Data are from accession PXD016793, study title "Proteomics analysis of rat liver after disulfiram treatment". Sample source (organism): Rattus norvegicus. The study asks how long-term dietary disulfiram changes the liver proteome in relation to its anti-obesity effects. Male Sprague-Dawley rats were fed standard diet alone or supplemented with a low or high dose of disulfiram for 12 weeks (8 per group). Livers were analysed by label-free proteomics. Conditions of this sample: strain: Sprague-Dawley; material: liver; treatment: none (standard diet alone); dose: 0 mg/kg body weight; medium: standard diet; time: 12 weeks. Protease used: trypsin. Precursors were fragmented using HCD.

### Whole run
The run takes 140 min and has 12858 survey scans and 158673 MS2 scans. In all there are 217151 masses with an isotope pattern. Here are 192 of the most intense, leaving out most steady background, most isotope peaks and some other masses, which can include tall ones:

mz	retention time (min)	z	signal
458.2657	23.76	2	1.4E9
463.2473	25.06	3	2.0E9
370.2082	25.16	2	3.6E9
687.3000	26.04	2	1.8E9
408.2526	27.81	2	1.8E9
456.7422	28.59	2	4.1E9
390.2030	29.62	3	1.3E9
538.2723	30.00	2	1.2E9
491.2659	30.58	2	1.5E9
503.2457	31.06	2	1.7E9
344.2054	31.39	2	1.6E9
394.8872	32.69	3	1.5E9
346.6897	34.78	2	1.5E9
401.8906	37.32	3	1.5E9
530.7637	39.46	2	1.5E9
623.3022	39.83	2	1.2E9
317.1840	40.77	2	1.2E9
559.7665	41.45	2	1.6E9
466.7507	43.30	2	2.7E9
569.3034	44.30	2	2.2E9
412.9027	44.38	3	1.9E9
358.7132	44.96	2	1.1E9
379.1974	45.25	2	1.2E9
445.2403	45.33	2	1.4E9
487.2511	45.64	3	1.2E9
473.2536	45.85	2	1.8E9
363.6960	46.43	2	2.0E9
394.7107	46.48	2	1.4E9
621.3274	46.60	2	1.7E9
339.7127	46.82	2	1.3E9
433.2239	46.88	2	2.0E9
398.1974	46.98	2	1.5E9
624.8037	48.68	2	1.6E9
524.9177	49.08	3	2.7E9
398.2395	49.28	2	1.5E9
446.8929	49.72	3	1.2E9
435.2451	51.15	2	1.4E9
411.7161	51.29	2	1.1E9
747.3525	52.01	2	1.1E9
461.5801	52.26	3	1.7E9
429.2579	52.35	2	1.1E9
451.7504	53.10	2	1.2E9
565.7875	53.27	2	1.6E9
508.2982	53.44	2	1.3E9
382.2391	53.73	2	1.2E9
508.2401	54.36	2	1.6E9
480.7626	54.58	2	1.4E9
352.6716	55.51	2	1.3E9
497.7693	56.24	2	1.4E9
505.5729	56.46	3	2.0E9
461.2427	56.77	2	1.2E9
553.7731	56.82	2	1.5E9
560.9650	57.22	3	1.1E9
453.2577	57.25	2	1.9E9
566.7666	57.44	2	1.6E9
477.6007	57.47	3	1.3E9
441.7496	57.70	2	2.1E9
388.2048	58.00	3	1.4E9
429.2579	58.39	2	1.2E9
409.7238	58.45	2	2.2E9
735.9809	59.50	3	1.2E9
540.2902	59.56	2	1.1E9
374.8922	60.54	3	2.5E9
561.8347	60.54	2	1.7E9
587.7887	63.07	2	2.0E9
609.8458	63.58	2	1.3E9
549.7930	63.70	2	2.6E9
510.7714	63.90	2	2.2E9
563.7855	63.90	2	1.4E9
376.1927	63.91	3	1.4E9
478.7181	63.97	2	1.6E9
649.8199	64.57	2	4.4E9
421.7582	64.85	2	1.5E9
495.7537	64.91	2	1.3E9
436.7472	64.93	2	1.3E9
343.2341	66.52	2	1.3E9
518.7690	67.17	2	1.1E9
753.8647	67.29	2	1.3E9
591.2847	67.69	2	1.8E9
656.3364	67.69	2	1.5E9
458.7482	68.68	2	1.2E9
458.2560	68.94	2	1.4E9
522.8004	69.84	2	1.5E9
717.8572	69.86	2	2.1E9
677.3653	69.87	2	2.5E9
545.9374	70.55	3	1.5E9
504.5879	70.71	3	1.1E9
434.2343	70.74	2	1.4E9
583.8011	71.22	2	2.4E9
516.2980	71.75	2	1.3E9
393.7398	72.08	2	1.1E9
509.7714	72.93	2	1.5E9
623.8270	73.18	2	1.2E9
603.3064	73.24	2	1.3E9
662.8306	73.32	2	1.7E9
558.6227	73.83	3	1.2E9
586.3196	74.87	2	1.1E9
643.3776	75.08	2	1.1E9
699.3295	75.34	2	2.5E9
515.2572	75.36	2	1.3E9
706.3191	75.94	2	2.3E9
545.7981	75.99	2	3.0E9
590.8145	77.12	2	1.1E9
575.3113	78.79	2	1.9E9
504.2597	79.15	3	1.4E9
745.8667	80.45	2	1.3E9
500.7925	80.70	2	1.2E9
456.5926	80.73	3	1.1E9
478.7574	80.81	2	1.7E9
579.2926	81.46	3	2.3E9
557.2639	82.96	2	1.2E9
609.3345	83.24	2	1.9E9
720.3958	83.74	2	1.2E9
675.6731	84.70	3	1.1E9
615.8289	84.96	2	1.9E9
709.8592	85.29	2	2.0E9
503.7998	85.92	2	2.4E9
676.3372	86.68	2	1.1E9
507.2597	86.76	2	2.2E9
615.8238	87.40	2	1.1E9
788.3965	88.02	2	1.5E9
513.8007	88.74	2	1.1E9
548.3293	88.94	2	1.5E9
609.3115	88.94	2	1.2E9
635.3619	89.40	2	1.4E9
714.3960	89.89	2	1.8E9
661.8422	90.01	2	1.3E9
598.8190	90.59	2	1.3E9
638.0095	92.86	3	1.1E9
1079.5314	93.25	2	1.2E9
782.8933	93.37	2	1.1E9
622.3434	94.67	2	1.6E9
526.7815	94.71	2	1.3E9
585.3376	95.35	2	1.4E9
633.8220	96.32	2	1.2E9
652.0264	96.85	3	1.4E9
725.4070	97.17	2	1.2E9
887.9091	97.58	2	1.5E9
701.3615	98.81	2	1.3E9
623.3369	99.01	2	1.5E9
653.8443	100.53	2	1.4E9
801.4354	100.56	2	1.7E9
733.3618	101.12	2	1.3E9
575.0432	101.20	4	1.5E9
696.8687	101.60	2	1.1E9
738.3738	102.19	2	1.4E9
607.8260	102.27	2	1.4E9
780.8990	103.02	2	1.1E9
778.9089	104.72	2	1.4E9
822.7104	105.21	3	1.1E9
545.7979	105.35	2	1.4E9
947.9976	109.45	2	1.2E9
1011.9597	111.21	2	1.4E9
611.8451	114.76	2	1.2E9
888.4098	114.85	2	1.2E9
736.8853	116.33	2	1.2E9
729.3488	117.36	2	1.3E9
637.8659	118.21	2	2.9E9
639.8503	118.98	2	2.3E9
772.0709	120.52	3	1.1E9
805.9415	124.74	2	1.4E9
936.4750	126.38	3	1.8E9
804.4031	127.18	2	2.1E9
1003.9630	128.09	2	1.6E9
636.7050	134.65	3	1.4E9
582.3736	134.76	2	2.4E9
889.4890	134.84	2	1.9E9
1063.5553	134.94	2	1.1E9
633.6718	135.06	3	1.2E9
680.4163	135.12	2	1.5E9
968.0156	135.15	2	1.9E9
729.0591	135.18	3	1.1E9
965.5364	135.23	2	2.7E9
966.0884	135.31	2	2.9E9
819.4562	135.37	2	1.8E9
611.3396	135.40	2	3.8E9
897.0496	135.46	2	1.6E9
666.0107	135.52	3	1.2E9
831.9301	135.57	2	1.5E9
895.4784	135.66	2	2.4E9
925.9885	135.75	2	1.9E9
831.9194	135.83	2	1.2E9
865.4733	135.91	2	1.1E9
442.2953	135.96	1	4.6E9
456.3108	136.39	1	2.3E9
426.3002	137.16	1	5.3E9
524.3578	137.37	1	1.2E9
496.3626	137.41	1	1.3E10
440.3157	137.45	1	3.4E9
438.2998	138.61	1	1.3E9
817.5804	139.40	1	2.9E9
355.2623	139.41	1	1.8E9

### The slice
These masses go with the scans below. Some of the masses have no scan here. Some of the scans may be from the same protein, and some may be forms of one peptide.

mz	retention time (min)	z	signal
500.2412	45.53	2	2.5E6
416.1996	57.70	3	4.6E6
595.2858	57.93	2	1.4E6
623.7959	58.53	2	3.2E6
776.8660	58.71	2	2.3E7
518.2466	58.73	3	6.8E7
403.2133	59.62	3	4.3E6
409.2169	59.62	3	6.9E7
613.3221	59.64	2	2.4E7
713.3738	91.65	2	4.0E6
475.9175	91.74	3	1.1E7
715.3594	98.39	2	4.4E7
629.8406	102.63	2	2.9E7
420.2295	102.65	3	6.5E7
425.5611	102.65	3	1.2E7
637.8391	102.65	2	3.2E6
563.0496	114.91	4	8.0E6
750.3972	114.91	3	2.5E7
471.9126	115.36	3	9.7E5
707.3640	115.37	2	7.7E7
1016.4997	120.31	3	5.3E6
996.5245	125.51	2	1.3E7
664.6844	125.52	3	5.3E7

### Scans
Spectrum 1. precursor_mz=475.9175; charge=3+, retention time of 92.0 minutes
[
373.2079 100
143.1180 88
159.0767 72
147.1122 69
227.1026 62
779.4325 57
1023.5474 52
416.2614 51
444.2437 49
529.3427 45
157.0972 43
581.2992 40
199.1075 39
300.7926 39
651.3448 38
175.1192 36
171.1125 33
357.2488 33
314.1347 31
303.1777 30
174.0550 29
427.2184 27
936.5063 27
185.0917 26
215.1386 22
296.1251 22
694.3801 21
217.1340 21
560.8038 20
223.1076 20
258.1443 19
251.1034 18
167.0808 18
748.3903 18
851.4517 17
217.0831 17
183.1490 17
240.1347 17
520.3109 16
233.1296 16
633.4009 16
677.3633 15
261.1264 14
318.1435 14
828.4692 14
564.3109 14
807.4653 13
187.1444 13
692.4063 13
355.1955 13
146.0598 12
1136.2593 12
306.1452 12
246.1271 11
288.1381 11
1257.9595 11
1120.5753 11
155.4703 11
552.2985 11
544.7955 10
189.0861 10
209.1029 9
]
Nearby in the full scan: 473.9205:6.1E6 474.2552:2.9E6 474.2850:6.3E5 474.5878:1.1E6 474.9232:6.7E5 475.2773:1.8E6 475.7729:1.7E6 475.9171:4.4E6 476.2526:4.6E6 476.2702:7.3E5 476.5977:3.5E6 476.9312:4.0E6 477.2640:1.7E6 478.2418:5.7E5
Assignment: SAFPSELLHAPEK (confidence 99%)
Interpreted peaks: 373.2079 (y3+) | 159.0767 (b2+) | 147.1122 (y1+) | 1023.5474 (y9+) | 444.2437 (y4+) | 581.2992 (y5+) | 314.1347 (int. PSE) | 427.2184 (y4-NH3+) | 936.5063 (y8+) | 296.1251 (int. PSE-H2O) | 694.3801 (y6+) | 560.8038 (y10++) | 258.1443 (y2-H2O+) | 677.3633 (y6-NH3+) | 807.4653 (y7+) | 355.1955 (y3-H2O+) | 306.1452 (b3+) | 288.1381 (b3-H2O+) | 552.2985 (y10-NH3++)

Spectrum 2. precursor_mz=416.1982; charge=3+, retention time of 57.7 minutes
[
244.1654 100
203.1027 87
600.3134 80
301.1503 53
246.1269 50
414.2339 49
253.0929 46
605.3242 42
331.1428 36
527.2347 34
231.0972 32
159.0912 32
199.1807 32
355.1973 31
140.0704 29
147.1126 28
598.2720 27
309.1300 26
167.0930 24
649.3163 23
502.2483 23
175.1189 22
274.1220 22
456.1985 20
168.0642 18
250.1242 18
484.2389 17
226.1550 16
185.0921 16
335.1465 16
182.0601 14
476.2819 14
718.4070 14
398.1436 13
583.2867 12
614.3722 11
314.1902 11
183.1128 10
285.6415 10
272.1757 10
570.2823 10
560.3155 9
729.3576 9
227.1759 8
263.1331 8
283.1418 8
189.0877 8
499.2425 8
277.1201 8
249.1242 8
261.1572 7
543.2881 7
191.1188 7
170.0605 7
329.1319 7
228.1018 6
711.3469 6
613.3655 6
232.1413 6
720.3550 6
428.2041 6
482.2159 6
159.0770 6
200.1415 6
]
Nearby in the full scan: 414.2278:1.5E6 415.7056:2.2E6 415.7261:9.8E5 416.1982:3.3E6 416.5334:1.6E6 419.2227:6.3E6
Assignment: GGH(+57.02)FAAFEEPK (confidence 55%); else (+57.02)-GGHFAAFEEPK (confidence 15%); else anything else (confidence 30%)
Same sequence; the site is what is uncertain.
Interpreted peaks under the best match: 244.1654 (y2+) | 527.2347 (b5+) | 355.1973 (y3-H2O+) | 147.1126 (y1+) | 598.2720 (b6+) | 309.1300 (b3+) | 649.3163 (y5+) | 502.2483 (y4+) | 456.1985 (b4+) | 484.2389 (y4-H2O+) | 226.1550 (y2-H2O+) | 499.2425 (a5+) | 720.3550 (y6+) | 428.2041 (a4+)

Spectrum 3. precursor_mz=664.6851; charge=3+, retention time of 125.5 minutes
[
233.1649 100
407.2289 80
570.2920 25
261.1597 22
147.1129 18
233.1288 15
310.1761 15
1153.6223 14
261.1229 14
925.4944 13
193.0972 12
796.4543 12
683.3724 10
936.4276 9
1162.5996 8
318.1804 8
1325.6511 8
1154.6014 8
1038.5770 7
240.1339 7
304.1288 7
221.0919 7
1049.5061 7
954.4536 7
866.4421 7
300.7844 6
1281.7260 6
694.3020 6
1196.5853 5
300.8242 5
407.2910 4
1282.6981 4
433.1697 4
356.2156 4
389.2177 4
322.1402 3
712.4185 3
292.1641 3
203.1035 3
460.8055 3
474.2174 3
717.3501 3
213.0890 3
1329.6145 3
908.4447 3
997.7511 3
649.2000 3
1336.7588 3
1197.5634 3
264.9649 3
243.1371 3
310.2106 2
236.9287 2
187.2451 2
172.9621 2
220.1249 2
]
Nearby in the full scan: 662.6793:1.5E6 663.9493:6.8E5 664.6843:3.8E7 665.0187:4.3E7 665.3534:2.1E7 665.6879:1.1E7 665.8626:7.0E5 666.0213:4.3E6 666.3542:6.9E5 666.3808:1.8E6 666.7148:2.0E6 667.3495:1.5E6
Assignment: FLGYTEKDIELLYPYK (confidence 99%)
Interpreted peaks: 233.1649 (a2+) | 407.2289 (y3+) | 570.2920 (y4+) | 261.1597 (b2+) | 147.1129 (y1+) | 233.1288 (int. YP-CO) | 310.1761 (y2+) | 1153.6223 (y9+) | 261.1229 (int. YP) | 925.4944 (y7+) | 193.0972 (int. GY-CO) | 796.4543 (y6+) | 683.3724 (y5+) | 318.1804 (b3+) | 1038.5770 (y8+) | 304.1288 (int. GYT-H2O) | 221.0919 (int. GY) | 954.4536 (b8+) | 866.4421 (y14++) | 1281.7260 (y10+) | 1196.5853 (b10+) | 356.2156 (int. IEL) | 389.2177 (y3-H2O+) | 322.1402 (int. GYT) | 292.1641 (y2-H2O+) | 474.2174 (int. TEKD)

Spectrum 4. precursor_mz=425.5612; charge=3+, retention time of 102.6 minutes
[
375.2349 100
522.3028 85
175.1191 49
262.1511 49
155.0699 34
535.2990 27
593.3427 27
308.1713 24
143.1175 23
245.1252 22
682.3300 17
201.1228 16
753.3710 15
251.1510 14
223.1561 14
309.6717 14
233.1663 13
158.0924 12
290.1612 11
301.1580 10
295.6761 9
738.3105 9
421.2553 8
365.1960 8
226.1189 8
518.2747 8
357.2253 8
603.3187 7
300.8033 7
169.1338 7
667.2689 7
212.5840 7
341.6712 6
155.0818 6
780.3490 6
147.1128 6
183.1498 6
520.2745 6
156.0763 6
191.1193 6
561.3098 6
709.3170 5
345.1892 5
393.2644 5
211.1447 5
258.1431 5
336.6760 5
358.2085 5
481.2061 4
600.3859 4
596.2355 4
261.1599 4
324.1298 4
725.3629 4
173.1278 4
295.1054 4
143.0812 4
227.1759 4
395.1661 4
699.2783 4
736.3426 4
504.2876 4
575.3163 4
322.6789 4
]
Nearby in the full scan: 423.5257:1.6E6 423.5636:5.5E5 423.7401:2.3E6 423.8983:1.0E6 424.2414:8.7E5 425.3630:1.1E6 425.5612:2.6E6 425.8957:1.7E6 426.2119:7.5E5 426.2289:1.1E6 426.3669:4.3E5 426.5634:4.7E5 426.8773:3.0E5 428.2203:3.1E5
Assignment: GLHLNM(+15.99)AFISR (confidence 99%)
Interpreted peaks: 375.2349 (y3+) | 522.3028 (y4+) | 175.1191 (y1+) | 262.1511 (y2+) | 535.2990 (b5+) | 593.3427 (y5+) | 308.1713 (b3+) | 143.1175 (a2+) | 245.1252 (y2-NH3+) | 682.3300 (b6+) | 201.1228 (int. IS) | 753.3710 (b7+) | 251.1510 (int. LH) | 223.1561 (int. LH-CO) | 233.1663 (int. FI-CO) | 158.0924 (y1-NH3+) | 290.1612 (b3-H2O+) | 421.2553 (b4+) | 365.1960 (int. HLN) | 518.2747 (b5-NH3+) | 357.2253 (y3-H2O+) | 341.6712 (b6++) | 358.2085 (y3-NH3+) | 261.1599 (int. FI) | 173.1278 (int. IS-CO) | 736.3426 (b7-NH3+) | 504.2876 (y4-H2O+)

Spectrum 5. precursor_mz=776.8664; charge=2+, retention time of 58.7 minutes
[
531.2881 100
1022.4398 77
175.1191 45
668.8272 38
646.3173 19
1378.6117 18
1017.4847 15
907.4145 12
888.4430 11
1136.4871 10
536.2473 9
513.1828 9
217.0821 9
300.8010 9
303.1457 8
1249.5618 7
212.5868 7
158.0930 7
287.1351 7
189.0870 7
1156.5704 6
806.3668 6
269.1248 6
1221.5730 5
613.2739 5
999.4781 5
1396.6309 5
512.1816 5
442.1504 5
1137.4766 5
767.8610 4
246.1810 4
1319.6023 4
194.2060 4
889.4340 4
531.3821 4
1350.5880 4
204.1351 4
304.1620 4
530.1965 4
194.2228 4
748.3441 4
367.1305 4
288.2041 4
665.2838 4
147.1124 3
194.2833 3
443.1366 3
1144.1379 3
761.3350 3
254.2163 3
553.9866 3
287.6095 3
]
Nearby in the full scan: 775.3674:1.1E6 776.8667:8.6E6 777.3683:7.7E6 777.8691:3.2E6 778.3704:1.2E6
Assignment: SEYRELEDGGLER (confidence 99%)
Interpreted peaks: 531.2881 (y5+) | 1022.4398 (b8+) | 175.1191 (y1+) | 668.8272 (y11++) | 646.3173 (y6+) | 1378.6117 (b12+) | 1017.4847 (y9+) | 907.4145 (b7+) | 888.4430 (y8+) | 1136.4871 (b10+) | 536.2473 (b4+) | 217.0821 (b2+) | 1249.5618 (b11+) | 158.0930 (y1-NH3+) | 287.1351 (y2-NH3+) | 189.0870 (a2+) | 1156.5704 (y10-NH3+) | 1221.5730 (a11+) | 999.4781 (y9-H2O+) | 767.8610 (precursor-H2O++) | 304.1620 (y2+) | 665.2838 (b5+)

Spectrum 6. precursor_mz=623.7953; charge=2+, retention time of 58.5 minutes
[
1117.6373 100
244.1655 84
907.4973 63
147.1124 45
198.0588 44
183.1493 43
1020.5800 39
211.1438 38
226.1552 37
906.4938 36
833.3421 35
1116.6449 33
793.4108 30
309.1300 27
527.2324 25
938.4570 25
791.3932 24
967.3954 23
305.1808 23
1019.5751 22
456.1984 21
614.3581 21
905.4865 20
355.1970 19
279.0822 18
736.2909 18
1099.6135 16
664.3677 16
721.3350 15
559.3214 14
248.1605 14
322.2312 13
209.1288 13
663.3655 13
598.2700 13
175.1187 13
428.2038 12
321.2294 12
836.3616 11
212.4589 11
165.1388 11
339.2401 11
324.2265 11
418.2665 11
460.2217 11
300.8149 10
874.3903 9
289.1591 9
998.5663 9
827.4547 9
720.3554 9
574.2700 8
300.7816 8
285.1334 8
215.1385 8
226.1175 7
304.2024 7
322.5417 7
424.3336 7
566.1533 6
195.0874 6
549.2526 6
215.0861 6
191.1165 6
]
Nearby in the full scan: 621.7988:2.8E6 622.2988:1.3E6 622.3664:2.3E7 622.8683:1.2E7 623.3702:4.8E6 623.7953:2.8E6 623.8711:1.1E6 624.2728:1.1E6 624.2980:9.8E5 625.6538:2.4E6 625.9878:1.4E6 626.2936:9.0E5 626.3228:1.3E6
Assignment: GGH(+57.02)FAAFEEPK (confidence 60%); else (+57.02)-GGHFAAFEEPK (confidence 10%); else anything else (confidence 30%)
Same sequence; the site is what is uncertain.
Interpreted peaks under the best match: 244.1655 (y2+) | 147.1124 (y1+) | 226.1552 (y2-H2O+) | 309.1300 (b3+) | 527.2324 (b5+) | 938.4570 (y8+) | 791.3932 (y7+) | 456.1984 (b4+) | 355.1970 (y3-H2O+) | 598.2700 (b6+) | 428.2038 (a4+) | 874.3903 (b8+) | 720.3554 (y6+)

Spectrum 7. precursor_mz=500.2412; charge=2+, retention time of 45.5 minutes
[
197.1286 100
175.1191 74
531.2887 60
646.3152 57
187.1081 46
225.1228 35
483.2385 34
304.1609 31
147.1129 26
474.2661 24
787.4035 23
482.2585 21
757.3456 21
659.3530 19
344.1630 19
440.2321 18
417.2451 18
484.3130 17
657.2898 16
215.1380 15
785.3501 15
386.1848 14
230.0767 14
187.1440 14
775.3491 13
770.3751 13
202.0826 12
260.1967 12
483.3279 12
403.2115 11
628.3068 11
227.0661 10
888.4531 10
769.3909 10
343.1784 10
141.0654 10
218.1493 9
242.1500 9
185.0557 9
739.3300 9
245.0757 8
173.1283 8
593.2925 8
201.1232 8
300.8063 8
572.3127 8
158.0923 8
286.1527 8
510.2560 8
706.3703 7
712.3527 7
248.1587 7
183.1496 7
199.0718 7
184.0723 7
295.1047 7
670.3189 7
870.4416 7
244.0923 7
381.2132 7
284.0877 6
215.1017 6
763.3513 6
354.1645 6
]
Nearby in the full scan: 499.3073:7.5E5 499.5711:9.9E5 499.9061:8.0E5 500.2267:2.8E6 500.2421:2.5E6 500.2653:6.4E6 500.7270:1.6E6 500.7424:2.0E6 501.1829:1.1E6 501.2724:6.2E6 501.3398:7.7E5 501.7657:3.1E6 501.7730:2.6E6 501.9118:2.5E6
Relative to scan 5, this peptide measures about 553.25 Da lighter. Recurring here: that scan's y1+, y2+, y5+ and y6+. Shifted by that mass: that scan's b7+ to 354.1645 (b3+ here).
Assignment: (-18.01)-ELEDGGLER (confidence 75%); else anything else (confidence 25%)
Interpreted peaks: 197.1286 (a2+) | 175.1191 (y1+) | 531.2887 (y5+) | 646.3152 (y6+) | 225.1228 (b2+) | 304.1609 (y2+) | 474.2661 (y4+) | 757.3456 (y7-H2O+) | 417.2451 (y3+) | 230.0767 (int. DGG) | 775.3491 (y7+) | 628.3068 (y6-H2O+) | 227.0661 (int. ED-H2O) | 245.0757 (int. ED) | 158.0923 (y1-NH3+) | 286.1527 (y2-H2O+) | 354.1645 (b3+)

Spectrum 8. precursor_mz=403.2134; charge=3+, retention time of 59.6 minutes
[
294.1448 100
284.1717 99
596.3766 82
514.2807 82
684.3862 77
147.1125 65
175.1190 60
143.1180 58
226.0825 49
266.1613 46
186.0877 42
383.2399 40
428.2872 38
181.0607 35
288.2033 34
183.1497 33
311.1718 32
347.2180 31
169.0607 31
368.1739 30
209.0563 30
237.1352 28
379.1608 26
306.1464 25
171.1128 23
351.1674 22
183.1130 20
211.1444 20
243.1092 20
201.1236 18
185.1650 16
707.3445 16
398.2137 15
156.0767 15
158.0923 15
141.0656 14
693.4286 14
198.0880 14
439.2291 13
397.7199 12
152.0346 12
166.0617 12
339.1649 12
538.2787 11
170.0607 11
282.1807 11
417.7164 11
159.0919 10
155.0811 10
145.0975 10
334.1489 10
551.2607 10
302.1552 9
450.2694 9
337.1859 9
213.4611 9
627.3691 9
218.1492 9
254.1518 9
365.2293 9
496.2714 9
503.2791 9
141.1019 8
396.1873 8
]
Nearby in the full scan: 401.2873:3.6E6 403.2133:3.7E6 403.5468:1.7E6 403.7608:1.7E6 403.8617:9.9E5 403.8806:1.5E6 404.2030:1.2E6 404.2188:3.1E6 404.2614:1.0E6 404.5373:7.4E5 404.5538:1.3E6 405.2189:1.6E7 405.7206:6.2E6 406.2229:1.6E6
Assignment: (-18.01)-ENLGQGIMVHK (confidence 75%); else anything else (confidence 25%)
Interpreted peaks: 284.1717 (y2+) | 514.2807 (y4+) | 684.3862 (y6+) | 147.1125 (y1+) | 226.0825 (b2+) | 266.1613 (y2-H2O+) | 383.2399 (y3+) | 311.1718 (a3+) | 368.1739 (int. MVH) | 209.0563 (b2-NH3+) | 379.1608 (b4-NH3+) | 243.1092 (int. GQG) | 398.2137 (y7-NH3++) | 198.0880 (a2+) | 339.1649 (b3+) | 302.1552 (int. GIM) | 627.3691 (y5+) | 365.2293 (y3-H2O+) | 496.2714 (y4-H2O+) | 396.1873 (b4+)

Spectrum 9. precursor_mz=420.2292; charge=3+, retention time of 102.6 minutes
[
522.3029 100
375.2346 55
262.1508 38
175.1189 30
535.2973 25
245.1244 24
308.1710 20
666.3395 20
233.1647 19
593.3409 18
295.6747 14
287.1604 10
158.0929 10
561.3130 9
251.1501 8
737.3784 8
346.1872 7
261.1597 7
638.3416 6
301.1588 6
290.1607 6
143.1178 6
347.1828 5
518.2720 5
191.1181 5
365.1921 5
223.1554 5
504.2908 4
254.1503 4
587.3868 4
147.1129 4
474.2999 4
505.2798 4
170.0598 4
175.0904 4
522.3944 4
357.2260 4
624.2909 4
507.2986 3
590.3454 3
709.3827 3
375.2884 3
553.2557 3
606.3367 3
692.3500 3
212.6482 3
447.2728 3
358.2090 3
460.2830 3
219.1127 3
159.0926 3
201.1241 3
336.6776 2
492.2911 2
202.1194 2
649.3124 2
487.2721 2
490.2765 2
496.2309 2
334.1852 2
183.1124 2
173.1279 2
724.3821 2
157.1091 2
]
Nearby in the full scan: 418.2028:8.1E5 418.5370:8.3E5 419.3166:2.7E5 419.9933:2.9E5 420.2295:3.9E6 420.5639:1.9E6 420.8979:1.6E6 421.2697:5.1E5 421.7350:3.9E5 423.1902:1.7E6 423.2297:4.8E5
Compared with scan 4, the neutral mass is about 16.00 Da lighter. Shared peaks include scan 4's b3+, b5+, y1+, y2+, y3+, y4+ and y5+. Moved by the same mass: scan 4's b6+ to 666.3395, b7+ to 737.3784.
Assignment: GLHLNMAFISR (confidence 99%)
Interpreted peaks: 522.3029 (y4+) | 375.2346 (y3+) | 262.1508 (y2+) | 175.1189 (y1+) | 535.2973 (b5+) | 245.1244 (y2-NH3+) | 308.1710 (b3+) | 666.3395 (b6+) | 233.1647 (int. FI-CO) | 593.3409 (y5+) | 158.0929 (y1-NH3+) | 251.1501 (int. LH) | 737.3784 (b7+) | 261.1597 (int. FI) | 638.3416 (a6+) | 290.1607 (b3-H2O+) | 143.1178 (a2+) | 518.2720 (b5-NH3+) | 191.1181 (int. AF-CO) | 365.1921 (int. HLN) | 223.1554 (int. LH-CO) | 504.2908 (y4-H2O+) | 505.2798 (y4-NH3+) | 357.2260 (y3-H2O+) | 709.3827 (a7+) | 358.2090 (y3-NH3+) | 219.1127 (int. AF) | 201.1241 (int. IS) | 649.3124 (b6-NH3+) | 496.2309 (int. HLNM) | 183.1124 (int. IS-H2O) | 173.1279 (int. IS-CO) | 724.3821 (y6+) | 157.1091 (y1-H2O+)

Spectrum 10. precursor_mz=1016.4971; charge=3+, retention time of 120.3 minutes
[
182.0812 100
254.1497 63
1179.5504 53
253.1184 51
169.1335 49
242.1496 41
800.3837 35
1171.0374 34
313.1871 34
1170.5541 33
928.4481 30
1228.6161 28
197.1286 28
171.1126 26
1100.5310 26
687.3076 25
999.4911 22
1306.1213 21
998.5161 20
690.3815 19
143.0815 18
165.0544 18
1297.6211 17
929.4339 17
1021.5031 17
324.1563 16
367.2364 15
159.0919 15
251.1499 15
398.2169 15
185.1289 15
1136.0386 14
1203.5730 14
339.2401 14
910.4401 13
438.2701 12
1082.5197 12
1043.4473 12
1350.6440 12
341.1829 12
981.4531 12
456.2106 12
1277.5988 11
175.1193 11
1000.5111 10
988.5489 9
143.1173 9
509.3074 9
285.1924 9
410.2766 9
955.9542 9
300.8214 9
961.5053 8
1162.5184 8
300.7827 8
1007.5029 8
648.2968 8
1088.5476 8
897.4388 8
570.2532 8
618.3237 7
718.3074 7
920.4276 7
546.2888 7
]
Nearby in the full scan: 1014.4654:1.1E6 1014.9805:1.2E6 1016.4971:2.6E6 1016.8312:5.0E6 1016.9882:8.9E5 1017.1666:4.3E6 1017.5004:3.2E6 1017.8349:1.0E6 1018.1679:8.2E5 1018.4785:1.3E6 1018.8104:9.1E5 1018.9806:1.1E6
Assignment: ESGYLHIQATKPDTVGC(+57.02)ALNDSPVGLAAY (confidence 99%)
Interpreted peaks: 182.0812 (y1+) | 254.1497 (int. PVG) | 1179.5504 (b22++) | 253.1184 (y2+) | 169.1335 (int. PV-CO) | 242.1496 (int. IQ) | 800.3837 (b7+) | 1171.0374 (b22-NH3++) | 313.1871 (int. IQA) | 1170.5541 (b22-H2O++) | 928.4481 (b8+) | 1228.6161 (b11+) | 197.1286 (int. PV) | 171.1126 (int. GL) | 1100.5310 (b10+) | 687.3076 (b6+) | 999.4911 (b9+) | 1306.1213 (b25++) | 690.3815 (y7+) | 143.0815 (int. AA) | 1297.6211 (b25-NH3++) | 929.4339 (b17++) | 1021.5031 (b19++) | 324.1563 (y3+) | 251.1499 (int. LH) | 185.1289 (int. AL) | 1136.0386 (b21++) | 910.4401 (b8-H2O+) | 438.2701 (int. PVGLA) | 1082.5197 (b10-H2O+) | 1350.6440 (y13+) | 341.1829 (int. KPD) | 456.2106 (b8-NH3++) | 1277.5988 (b24++) | 143.1173 (int. GL-CO) | 509.3074 (int. PVGLAA) | 955.9542 (b18-H2O++) | 920.4276 (b17-H2O++)

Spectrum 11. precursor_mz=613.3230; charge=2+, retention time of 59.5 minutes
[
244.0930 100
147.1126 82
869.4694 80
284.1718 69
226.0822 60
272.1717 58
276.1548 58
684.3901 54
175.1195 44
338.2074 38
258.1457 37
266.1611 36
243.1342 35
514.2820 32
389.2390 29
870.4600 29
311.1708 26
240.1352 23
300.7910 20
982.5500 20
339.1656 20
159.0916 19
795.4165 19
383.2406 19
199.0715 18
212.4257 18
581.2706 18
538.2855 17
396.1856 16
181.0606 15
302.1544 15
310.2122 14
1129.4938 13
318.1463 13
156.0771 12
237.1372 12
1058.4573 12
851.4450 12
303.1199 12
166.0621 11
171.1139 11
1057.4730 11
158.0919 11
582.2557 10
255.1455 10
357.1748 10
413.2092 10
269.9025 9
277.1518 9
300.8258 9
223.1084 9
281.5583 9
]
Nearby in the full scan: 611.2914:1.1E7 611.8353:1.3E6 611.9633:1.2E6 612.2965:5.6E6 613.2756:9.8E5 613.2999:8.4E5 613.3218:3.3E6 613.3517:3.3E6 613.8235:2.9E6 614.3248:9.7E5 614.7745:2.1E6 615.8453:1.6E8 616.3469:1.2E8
Assignment: ENLGQGIMVHK (confidence 99%)
Interpreted peaks: 244.0930 (b2+) | 147.1126 (y1+) | 869.4694 (y8+) | 284.1718 (y2+) | 226.0822 (b2-H2O+) | 684.3901 (y6+) | 266.1611 (y2-H2O+) | 514.2820 (y4+) | 982.5500 (y9+) | 339.1656 (b3-H2O+) | 795.4165 (y7-NH3+) | 383.2406 (y3+) | 581.2706 (b6-H2O+) | 396.1856 (b4-H2O+) | 302.1544 (int. GIM) | 237.1372 (int. VH) | 171.1139 (int. LG) | 582.2557 (b6-NH3+) | 357.1748 (b3+)

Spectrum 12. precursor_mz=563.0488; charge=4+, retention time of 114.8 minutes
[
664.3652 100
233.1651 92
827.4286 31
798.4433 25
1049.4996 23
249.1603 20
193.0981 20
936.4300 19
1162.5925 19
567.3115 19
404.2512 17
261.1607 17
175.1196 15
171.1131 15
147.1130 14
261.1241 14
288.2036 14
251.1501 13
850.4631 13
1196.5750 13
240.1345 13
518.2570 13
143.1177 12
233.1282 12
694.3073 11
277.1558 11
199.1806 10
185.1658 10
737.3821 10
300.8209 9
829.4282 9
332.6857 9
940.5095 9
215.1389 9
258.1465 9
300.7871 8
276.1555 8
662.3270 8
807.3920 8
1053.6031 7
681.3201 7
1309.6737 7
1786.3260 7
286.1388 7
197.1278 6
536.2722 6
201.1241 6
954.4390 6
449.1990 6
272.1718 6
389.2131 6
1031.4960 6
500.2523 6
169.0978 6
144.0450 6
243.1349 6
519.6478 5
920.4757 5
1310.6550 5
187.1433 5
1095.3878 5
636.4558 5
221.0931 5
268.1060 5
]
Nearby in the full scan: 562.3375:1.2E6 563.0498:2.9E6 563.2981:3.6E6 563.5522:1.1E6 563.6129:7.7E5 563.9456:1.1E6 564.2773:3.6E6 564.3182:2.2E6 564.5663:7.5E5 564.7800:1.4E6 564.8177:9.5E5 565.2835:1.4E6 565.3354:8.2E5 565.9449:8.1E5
Relative to scan 3, this peptide measures about 257.13 Da heavier. The peaks in common include scan 3's b2+, b8+, b10+ and y1+. Moved by the same mass: scan 3's y2+ to 567.3115 (y4+ here), y3+ to 664.3652 (y5+ here), y4+ to 827.4286 (y6+ here), y5+ to 940.5095 (y7+ here), y6+ to 1053.6031 (y8+ here).
Assignment: FLGYTEKDIELLYPYKEK (confidence 99%)
Interpreted peaks: 664.3652 (y5+) | 233.1651 (a2+) | 827.4286 (y6+) | 249.1603 (int. LY-CO) | 193.0981 (int. GY-CO) | 936.4300 (b8-H2O+) | 567.3115 (y4+) | 404.2512 (y3+) | 261.1607 (b2+) | 171.1131 (int. LG) | 147.1130 (y1+) | 261.1241 (int. YP) | 1196.5750 (b10+) | 518.2570 (int. PYKE) | 143.1177 (int. LG-CO) | 233.1282 (int. YP-CO) | 277.1558 (int. LY) | 332.6857 (y5++) | 940.5095 (y7+) | 215.1389 (int. IE-CO) | 258.1465 (y2-H2O+) | 276.1555 (y2+) | 1053.6031 (y8+) | 1309.6737 (b11+) | 954.4390 (b8+) | 243.1349 (int. IE) | 221.0931 (int. GY)

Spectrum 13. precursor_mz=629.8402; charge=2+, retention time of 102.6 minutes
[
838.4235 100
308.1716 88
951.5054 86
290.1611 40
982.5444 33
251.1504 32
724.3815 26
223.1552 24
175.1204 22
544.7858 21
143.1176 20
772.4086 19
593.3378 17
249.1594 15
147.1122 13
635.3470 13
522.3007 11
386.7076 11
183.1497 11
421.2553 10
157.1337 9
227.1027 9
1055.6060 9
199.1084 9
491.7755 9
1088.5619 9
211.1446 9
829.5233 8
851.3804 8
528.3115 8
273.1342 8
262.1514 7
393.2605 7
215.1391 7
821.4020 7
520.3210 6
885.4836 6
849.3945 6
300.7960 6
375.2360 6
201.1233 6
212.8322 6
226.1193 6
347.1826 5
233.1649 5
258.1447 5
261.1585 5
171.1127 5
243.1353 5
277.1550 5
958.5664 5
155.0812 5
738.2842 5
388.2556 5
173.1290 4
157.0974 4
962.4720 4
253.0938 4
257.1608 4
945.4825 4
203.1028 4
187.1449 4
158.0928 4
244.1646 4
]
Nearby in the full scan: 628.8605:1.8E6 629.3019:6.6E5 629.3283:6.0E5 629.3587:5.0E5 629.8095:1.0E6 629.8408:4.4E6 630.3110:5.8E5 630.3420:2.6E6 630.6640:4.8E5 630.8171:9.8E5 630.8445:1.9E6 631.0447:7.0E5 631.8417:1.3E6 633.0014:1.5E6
Same neutral mass as scan 9, at another charge and at about the same time. Recurring here: scan 9's b3+, y1+, y2+, y3+, y4+, y5+ and y6+.
Assignment: GLHLNMAFISR (confidence 99%)
Interpreted peaks: 838.4235 (y7+) | 308.1716 (b3+) | 951.5054 (y8+) | 290.1611 (b3-H2O+) | 251.1504 (int. LH) | 724.3815 (y6+) | 223.1552 (int. LH-CO) | 175.1204 (y1+) | 544.7858 (y9++) | 143.1176 (a2+) | 593.3378 (y5+) | 522.3007 (y4+) | 421.2553 (b4+) | 1088.5619 (y9+) | 262.1514 (y2+) | 393.2605 (a4+) | 821.4020 (y7-NH3+) | 375.2360 (y3+) | 201.1233 (int. IS) | 233.1649 (int. FI-CO) | 261.1585 (int. FI) | 171.1127 (b2+) | 173.1290 (int. IS-CO) | 158.0928 (y1-NH3+)

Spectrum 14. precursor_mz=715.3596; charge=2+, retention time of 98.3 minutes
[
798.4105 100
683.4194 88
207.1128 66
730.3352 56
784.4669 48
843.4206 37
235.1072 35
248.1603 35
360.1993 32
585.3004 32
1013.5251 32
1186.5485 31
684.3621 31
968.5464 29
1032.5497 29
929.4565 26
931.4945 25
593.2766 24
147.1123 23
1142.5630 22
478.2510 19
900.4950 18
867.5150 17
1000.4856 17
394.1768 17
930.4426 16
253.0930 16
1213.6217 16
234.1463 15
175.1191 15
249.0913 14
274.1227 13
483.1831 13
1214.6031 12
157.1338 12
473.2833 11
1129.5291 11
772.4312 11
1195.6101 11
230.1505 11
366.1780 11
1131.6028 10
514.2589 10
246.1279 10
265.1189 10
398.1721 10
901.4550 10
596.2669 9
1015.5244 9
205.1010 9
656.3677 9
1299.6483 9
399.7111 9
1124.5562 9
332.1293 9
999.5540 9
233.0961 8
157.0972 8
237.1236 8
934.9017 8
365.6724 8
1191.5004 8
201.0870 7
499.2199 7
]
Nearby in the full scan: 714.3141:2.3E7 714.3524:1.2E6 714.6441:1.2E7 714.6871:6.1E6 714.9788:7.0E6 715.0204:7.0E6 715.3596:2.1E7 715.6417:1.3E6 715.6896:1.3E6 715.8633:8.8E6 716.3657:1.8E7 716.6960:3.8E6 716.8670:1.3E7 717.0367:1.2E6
Assignment: SFYTM(+15.99)TPLLGQR (confidence 99%)
Interpreted peaks: 683.4194 (y6+) | 207.1128 (a2+) | 784.4669 (y7+) | 235.1072 (b2+) | 360.1993 (y3+) | 968.5464 (y9-CH4SO+) | 1032.5497 (y9+) | 931.4945 (y8+) | 175.1191 (y1+) | 473.2833 (y4+) | 1195.6101 (y10+) | 398.1721 (b3+) | 1015.5244 (y9-NH3+) | 499.2199 (b4+)

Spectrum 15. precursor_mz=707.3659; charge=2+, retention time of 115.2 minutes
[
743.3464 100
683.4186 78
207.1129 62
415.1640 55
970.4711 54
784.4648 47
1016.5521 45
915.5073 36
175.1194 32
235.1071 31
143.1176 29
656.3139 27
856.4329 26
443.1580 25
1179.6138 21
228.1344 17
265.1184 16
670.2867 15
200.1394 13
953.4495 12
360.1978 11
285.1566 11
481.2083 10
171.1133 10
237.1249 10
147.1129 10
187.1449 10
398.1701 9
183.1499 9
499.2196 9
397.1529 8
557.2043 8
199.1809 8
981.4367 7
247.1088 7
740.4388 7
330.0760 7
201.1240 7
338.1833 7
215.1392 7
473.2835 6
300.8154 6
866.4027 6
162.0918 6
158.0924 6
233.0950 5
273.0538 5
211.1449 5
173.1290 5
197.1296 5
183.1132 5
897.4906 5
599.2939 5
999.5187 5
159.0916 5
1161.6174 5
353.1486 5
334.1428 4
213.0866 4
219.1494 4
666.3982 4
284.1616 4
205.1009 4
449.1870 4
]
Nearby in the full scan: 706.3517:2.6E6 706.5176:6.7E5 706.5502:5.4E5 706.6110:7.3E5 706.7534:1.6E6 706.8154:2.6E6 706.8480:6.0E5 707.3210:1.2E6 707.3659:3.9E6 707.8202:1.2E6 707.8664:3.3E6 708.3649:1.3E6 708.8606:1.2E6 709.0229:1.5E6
Compared with scan 14, the neutral mass is about 15.99 Da lighter. The peaks in common include that scan's b2+, b3+, b4+, y1+, y3+, y4+, y6+ and y7+. Shifted by that mass: scan 14's y8+ to 915.5073, y9+ to 1016.5521, y10+ to 1179.6138.
Assignment: SFYTMTPLLGQR (confidence 99%)
Interpreted peaks: 683.4186 (y6+) | 207.1129 (a2+) | 784.4648 (y7+) | 1016.5521 (y9+) | 915.5073 (y8+) | 175.1194 (y1+) | 235.1071 (b2+) | 143.1176 (int. LG-CO) | 1179.6138 (y10+) | 265.1184 (int. YT) | 360.1978 (y3+) | 481.2083 (b4-H2O+) | 171.1133 (int. LG) | 237.1249 (int. YT-CO) | 398.1701 (b3+) | 183.1499 (int. PL-CO) | 499.2196 (b4+) | 247.1088 (int. YT-H2O) | 473.2835 (y4+) | 158.0924 (y1-NH3+) | 233.0950 (int. TM) | 211.1449 (int. PL) | 897.4906 (y8-H2O+) | 999.5187 (y9-NH3+) | 334.1428 (int. TMT) | 666.3982 (y6-NH3+) | 205.1009 (int. TM-CO)

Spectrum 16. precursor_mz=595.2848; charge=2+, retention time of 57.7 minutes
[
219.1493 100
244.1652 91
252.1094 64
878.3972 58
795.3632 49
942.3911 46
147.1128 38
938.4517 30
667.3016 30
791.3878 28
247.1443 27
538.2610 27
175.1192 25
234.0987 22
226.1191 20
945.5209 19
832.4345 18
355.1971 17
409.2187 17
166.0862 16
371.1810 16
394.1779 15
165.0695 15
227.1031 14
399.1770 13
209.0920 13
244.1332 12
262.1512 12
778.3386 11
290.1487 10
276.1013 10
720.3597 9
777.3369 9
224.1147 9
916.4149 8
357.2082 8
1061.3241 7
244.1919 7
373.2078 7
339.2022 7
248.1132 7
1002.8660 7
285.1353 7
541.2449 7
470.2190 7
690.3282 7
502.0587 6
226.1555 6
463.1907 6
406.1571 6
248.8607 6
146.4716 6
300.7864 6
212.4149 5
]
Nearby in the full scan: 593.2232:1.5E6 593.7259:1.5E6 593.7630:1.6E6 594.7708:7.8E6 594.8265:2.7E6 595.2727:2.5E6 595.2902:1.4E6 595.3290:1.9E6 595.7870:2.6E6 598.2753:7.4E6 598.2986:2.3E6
Assignment: GGHFAAFEEPK (confidence 99%)
Interpreted peaks: 244.1652 (y2+) | 252.1094 (b3+) | 147.1128 (y1+) | 938.4517 (y8+) | 791.3878 (y7+) | 538.2610 (y9++) | 234.0987 (b3-H2O+) | 355.1971 (y3-H2O+) | 371.1810 (a4+) | 399.1770 (b4+) | 290.1487 (int. FAA) | 720.3597 (y6+) | 224.1147 (a3+) | 373.2078 (y3+) | 541.2449 (b6+) | 470.2190 (b5+) | 226.1555 (y2-H2O+) | 406.1571 (int. FEE)
Looks chimeric with: FVM(+15.99)QEEFSR, 2+, precursor 594.77. Ions: 175.1192 (y1+) | 247.1443 (b2+) | 262.1512 (y2+) | 394.1779 (b3+) | 409.2187 (y3+) | 667.3016 (y5+) | 795.3632 (y6+) | 942.3911 (y7+)

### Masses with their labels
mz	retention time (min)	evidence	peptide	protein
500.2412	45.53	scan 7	(-18.01)-ELEDGGLER (uncertain)	Ephx1, if the peptide is right
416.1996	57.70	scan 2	GGH(+57.02)FAAFEEPK (uncertain)	Ephx1, if the peptide is right
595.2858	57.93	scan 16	GGHFAAFEEPK	Ephx1
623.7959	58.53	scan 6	GGH(+57.02)FAAFEEPK (uncertain)	Ephx1, if the peptide is right
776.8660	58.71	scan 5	SEYRELEDGGLER	Ephx1
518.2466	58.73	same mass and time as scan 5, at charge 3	SEYRELEDGGLER	Ephx1
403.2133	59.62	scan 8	(-18.01)-ENLGQGIMVHK (uncertain)	Ephx1, if the peptide is right
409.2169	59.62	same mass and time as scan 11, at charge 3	ENLGQGIMVHK	Ephx1
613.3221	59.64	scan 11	ENLGQGIMVHK	Ephx1
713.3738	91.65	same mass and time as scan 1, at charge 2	SAFPSELLHAPEK	Ephx1
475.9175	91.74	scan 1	SAFPSELLHAPEK	Ephx1
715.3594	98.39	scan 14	SFYTM(+15.99)TPLLGQR	Ephx1
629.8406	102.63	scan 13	GLHLNMAFISR	Ephx1
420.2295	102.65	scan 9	GLHLNMAFISR	Ephx1
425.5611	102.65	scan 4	GLHLNM(+15.99)AFISR	Ephx1
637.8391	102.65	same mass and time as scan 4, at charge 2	GLHLNM(+15.99)AFISR	Ephx1
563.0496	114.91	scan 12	FLGYTEKDIELLYPYKEK	Ephx1
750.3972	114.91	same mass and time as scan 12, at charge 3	FLGYTEKDIELLYPYKEK	Ephx1
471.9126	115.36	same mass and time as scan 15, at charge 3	SFYTMTPLLGQR	Ephx1
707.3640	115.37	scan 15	SFYTMTPLLGQR	Ephx1
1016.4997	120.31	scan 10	ESGYLHIQATKPDTVGC(+57.02)ALNDSPVGLAAY	Ephx1
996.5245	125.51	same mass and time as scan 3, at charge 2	FLGYTEKDIELLYPYK	Ephx1
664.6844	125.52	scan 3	FLGYTEKDIELLYPYK	Ephx1

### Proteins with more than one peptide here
- Scans 1, 3, 4, 5, 9, 10, 11, 12, 13, 14, 15 and 16: 9 peptides of Epoxide hydrolase 1 (Ephx1, P07687). These scans cover residues 245-267, 271-288, 296-324, 335-347, 376-386, 399-411 and 429-439 of its 455 residues. Scans 2, 6, 7 and 8 may belong here too.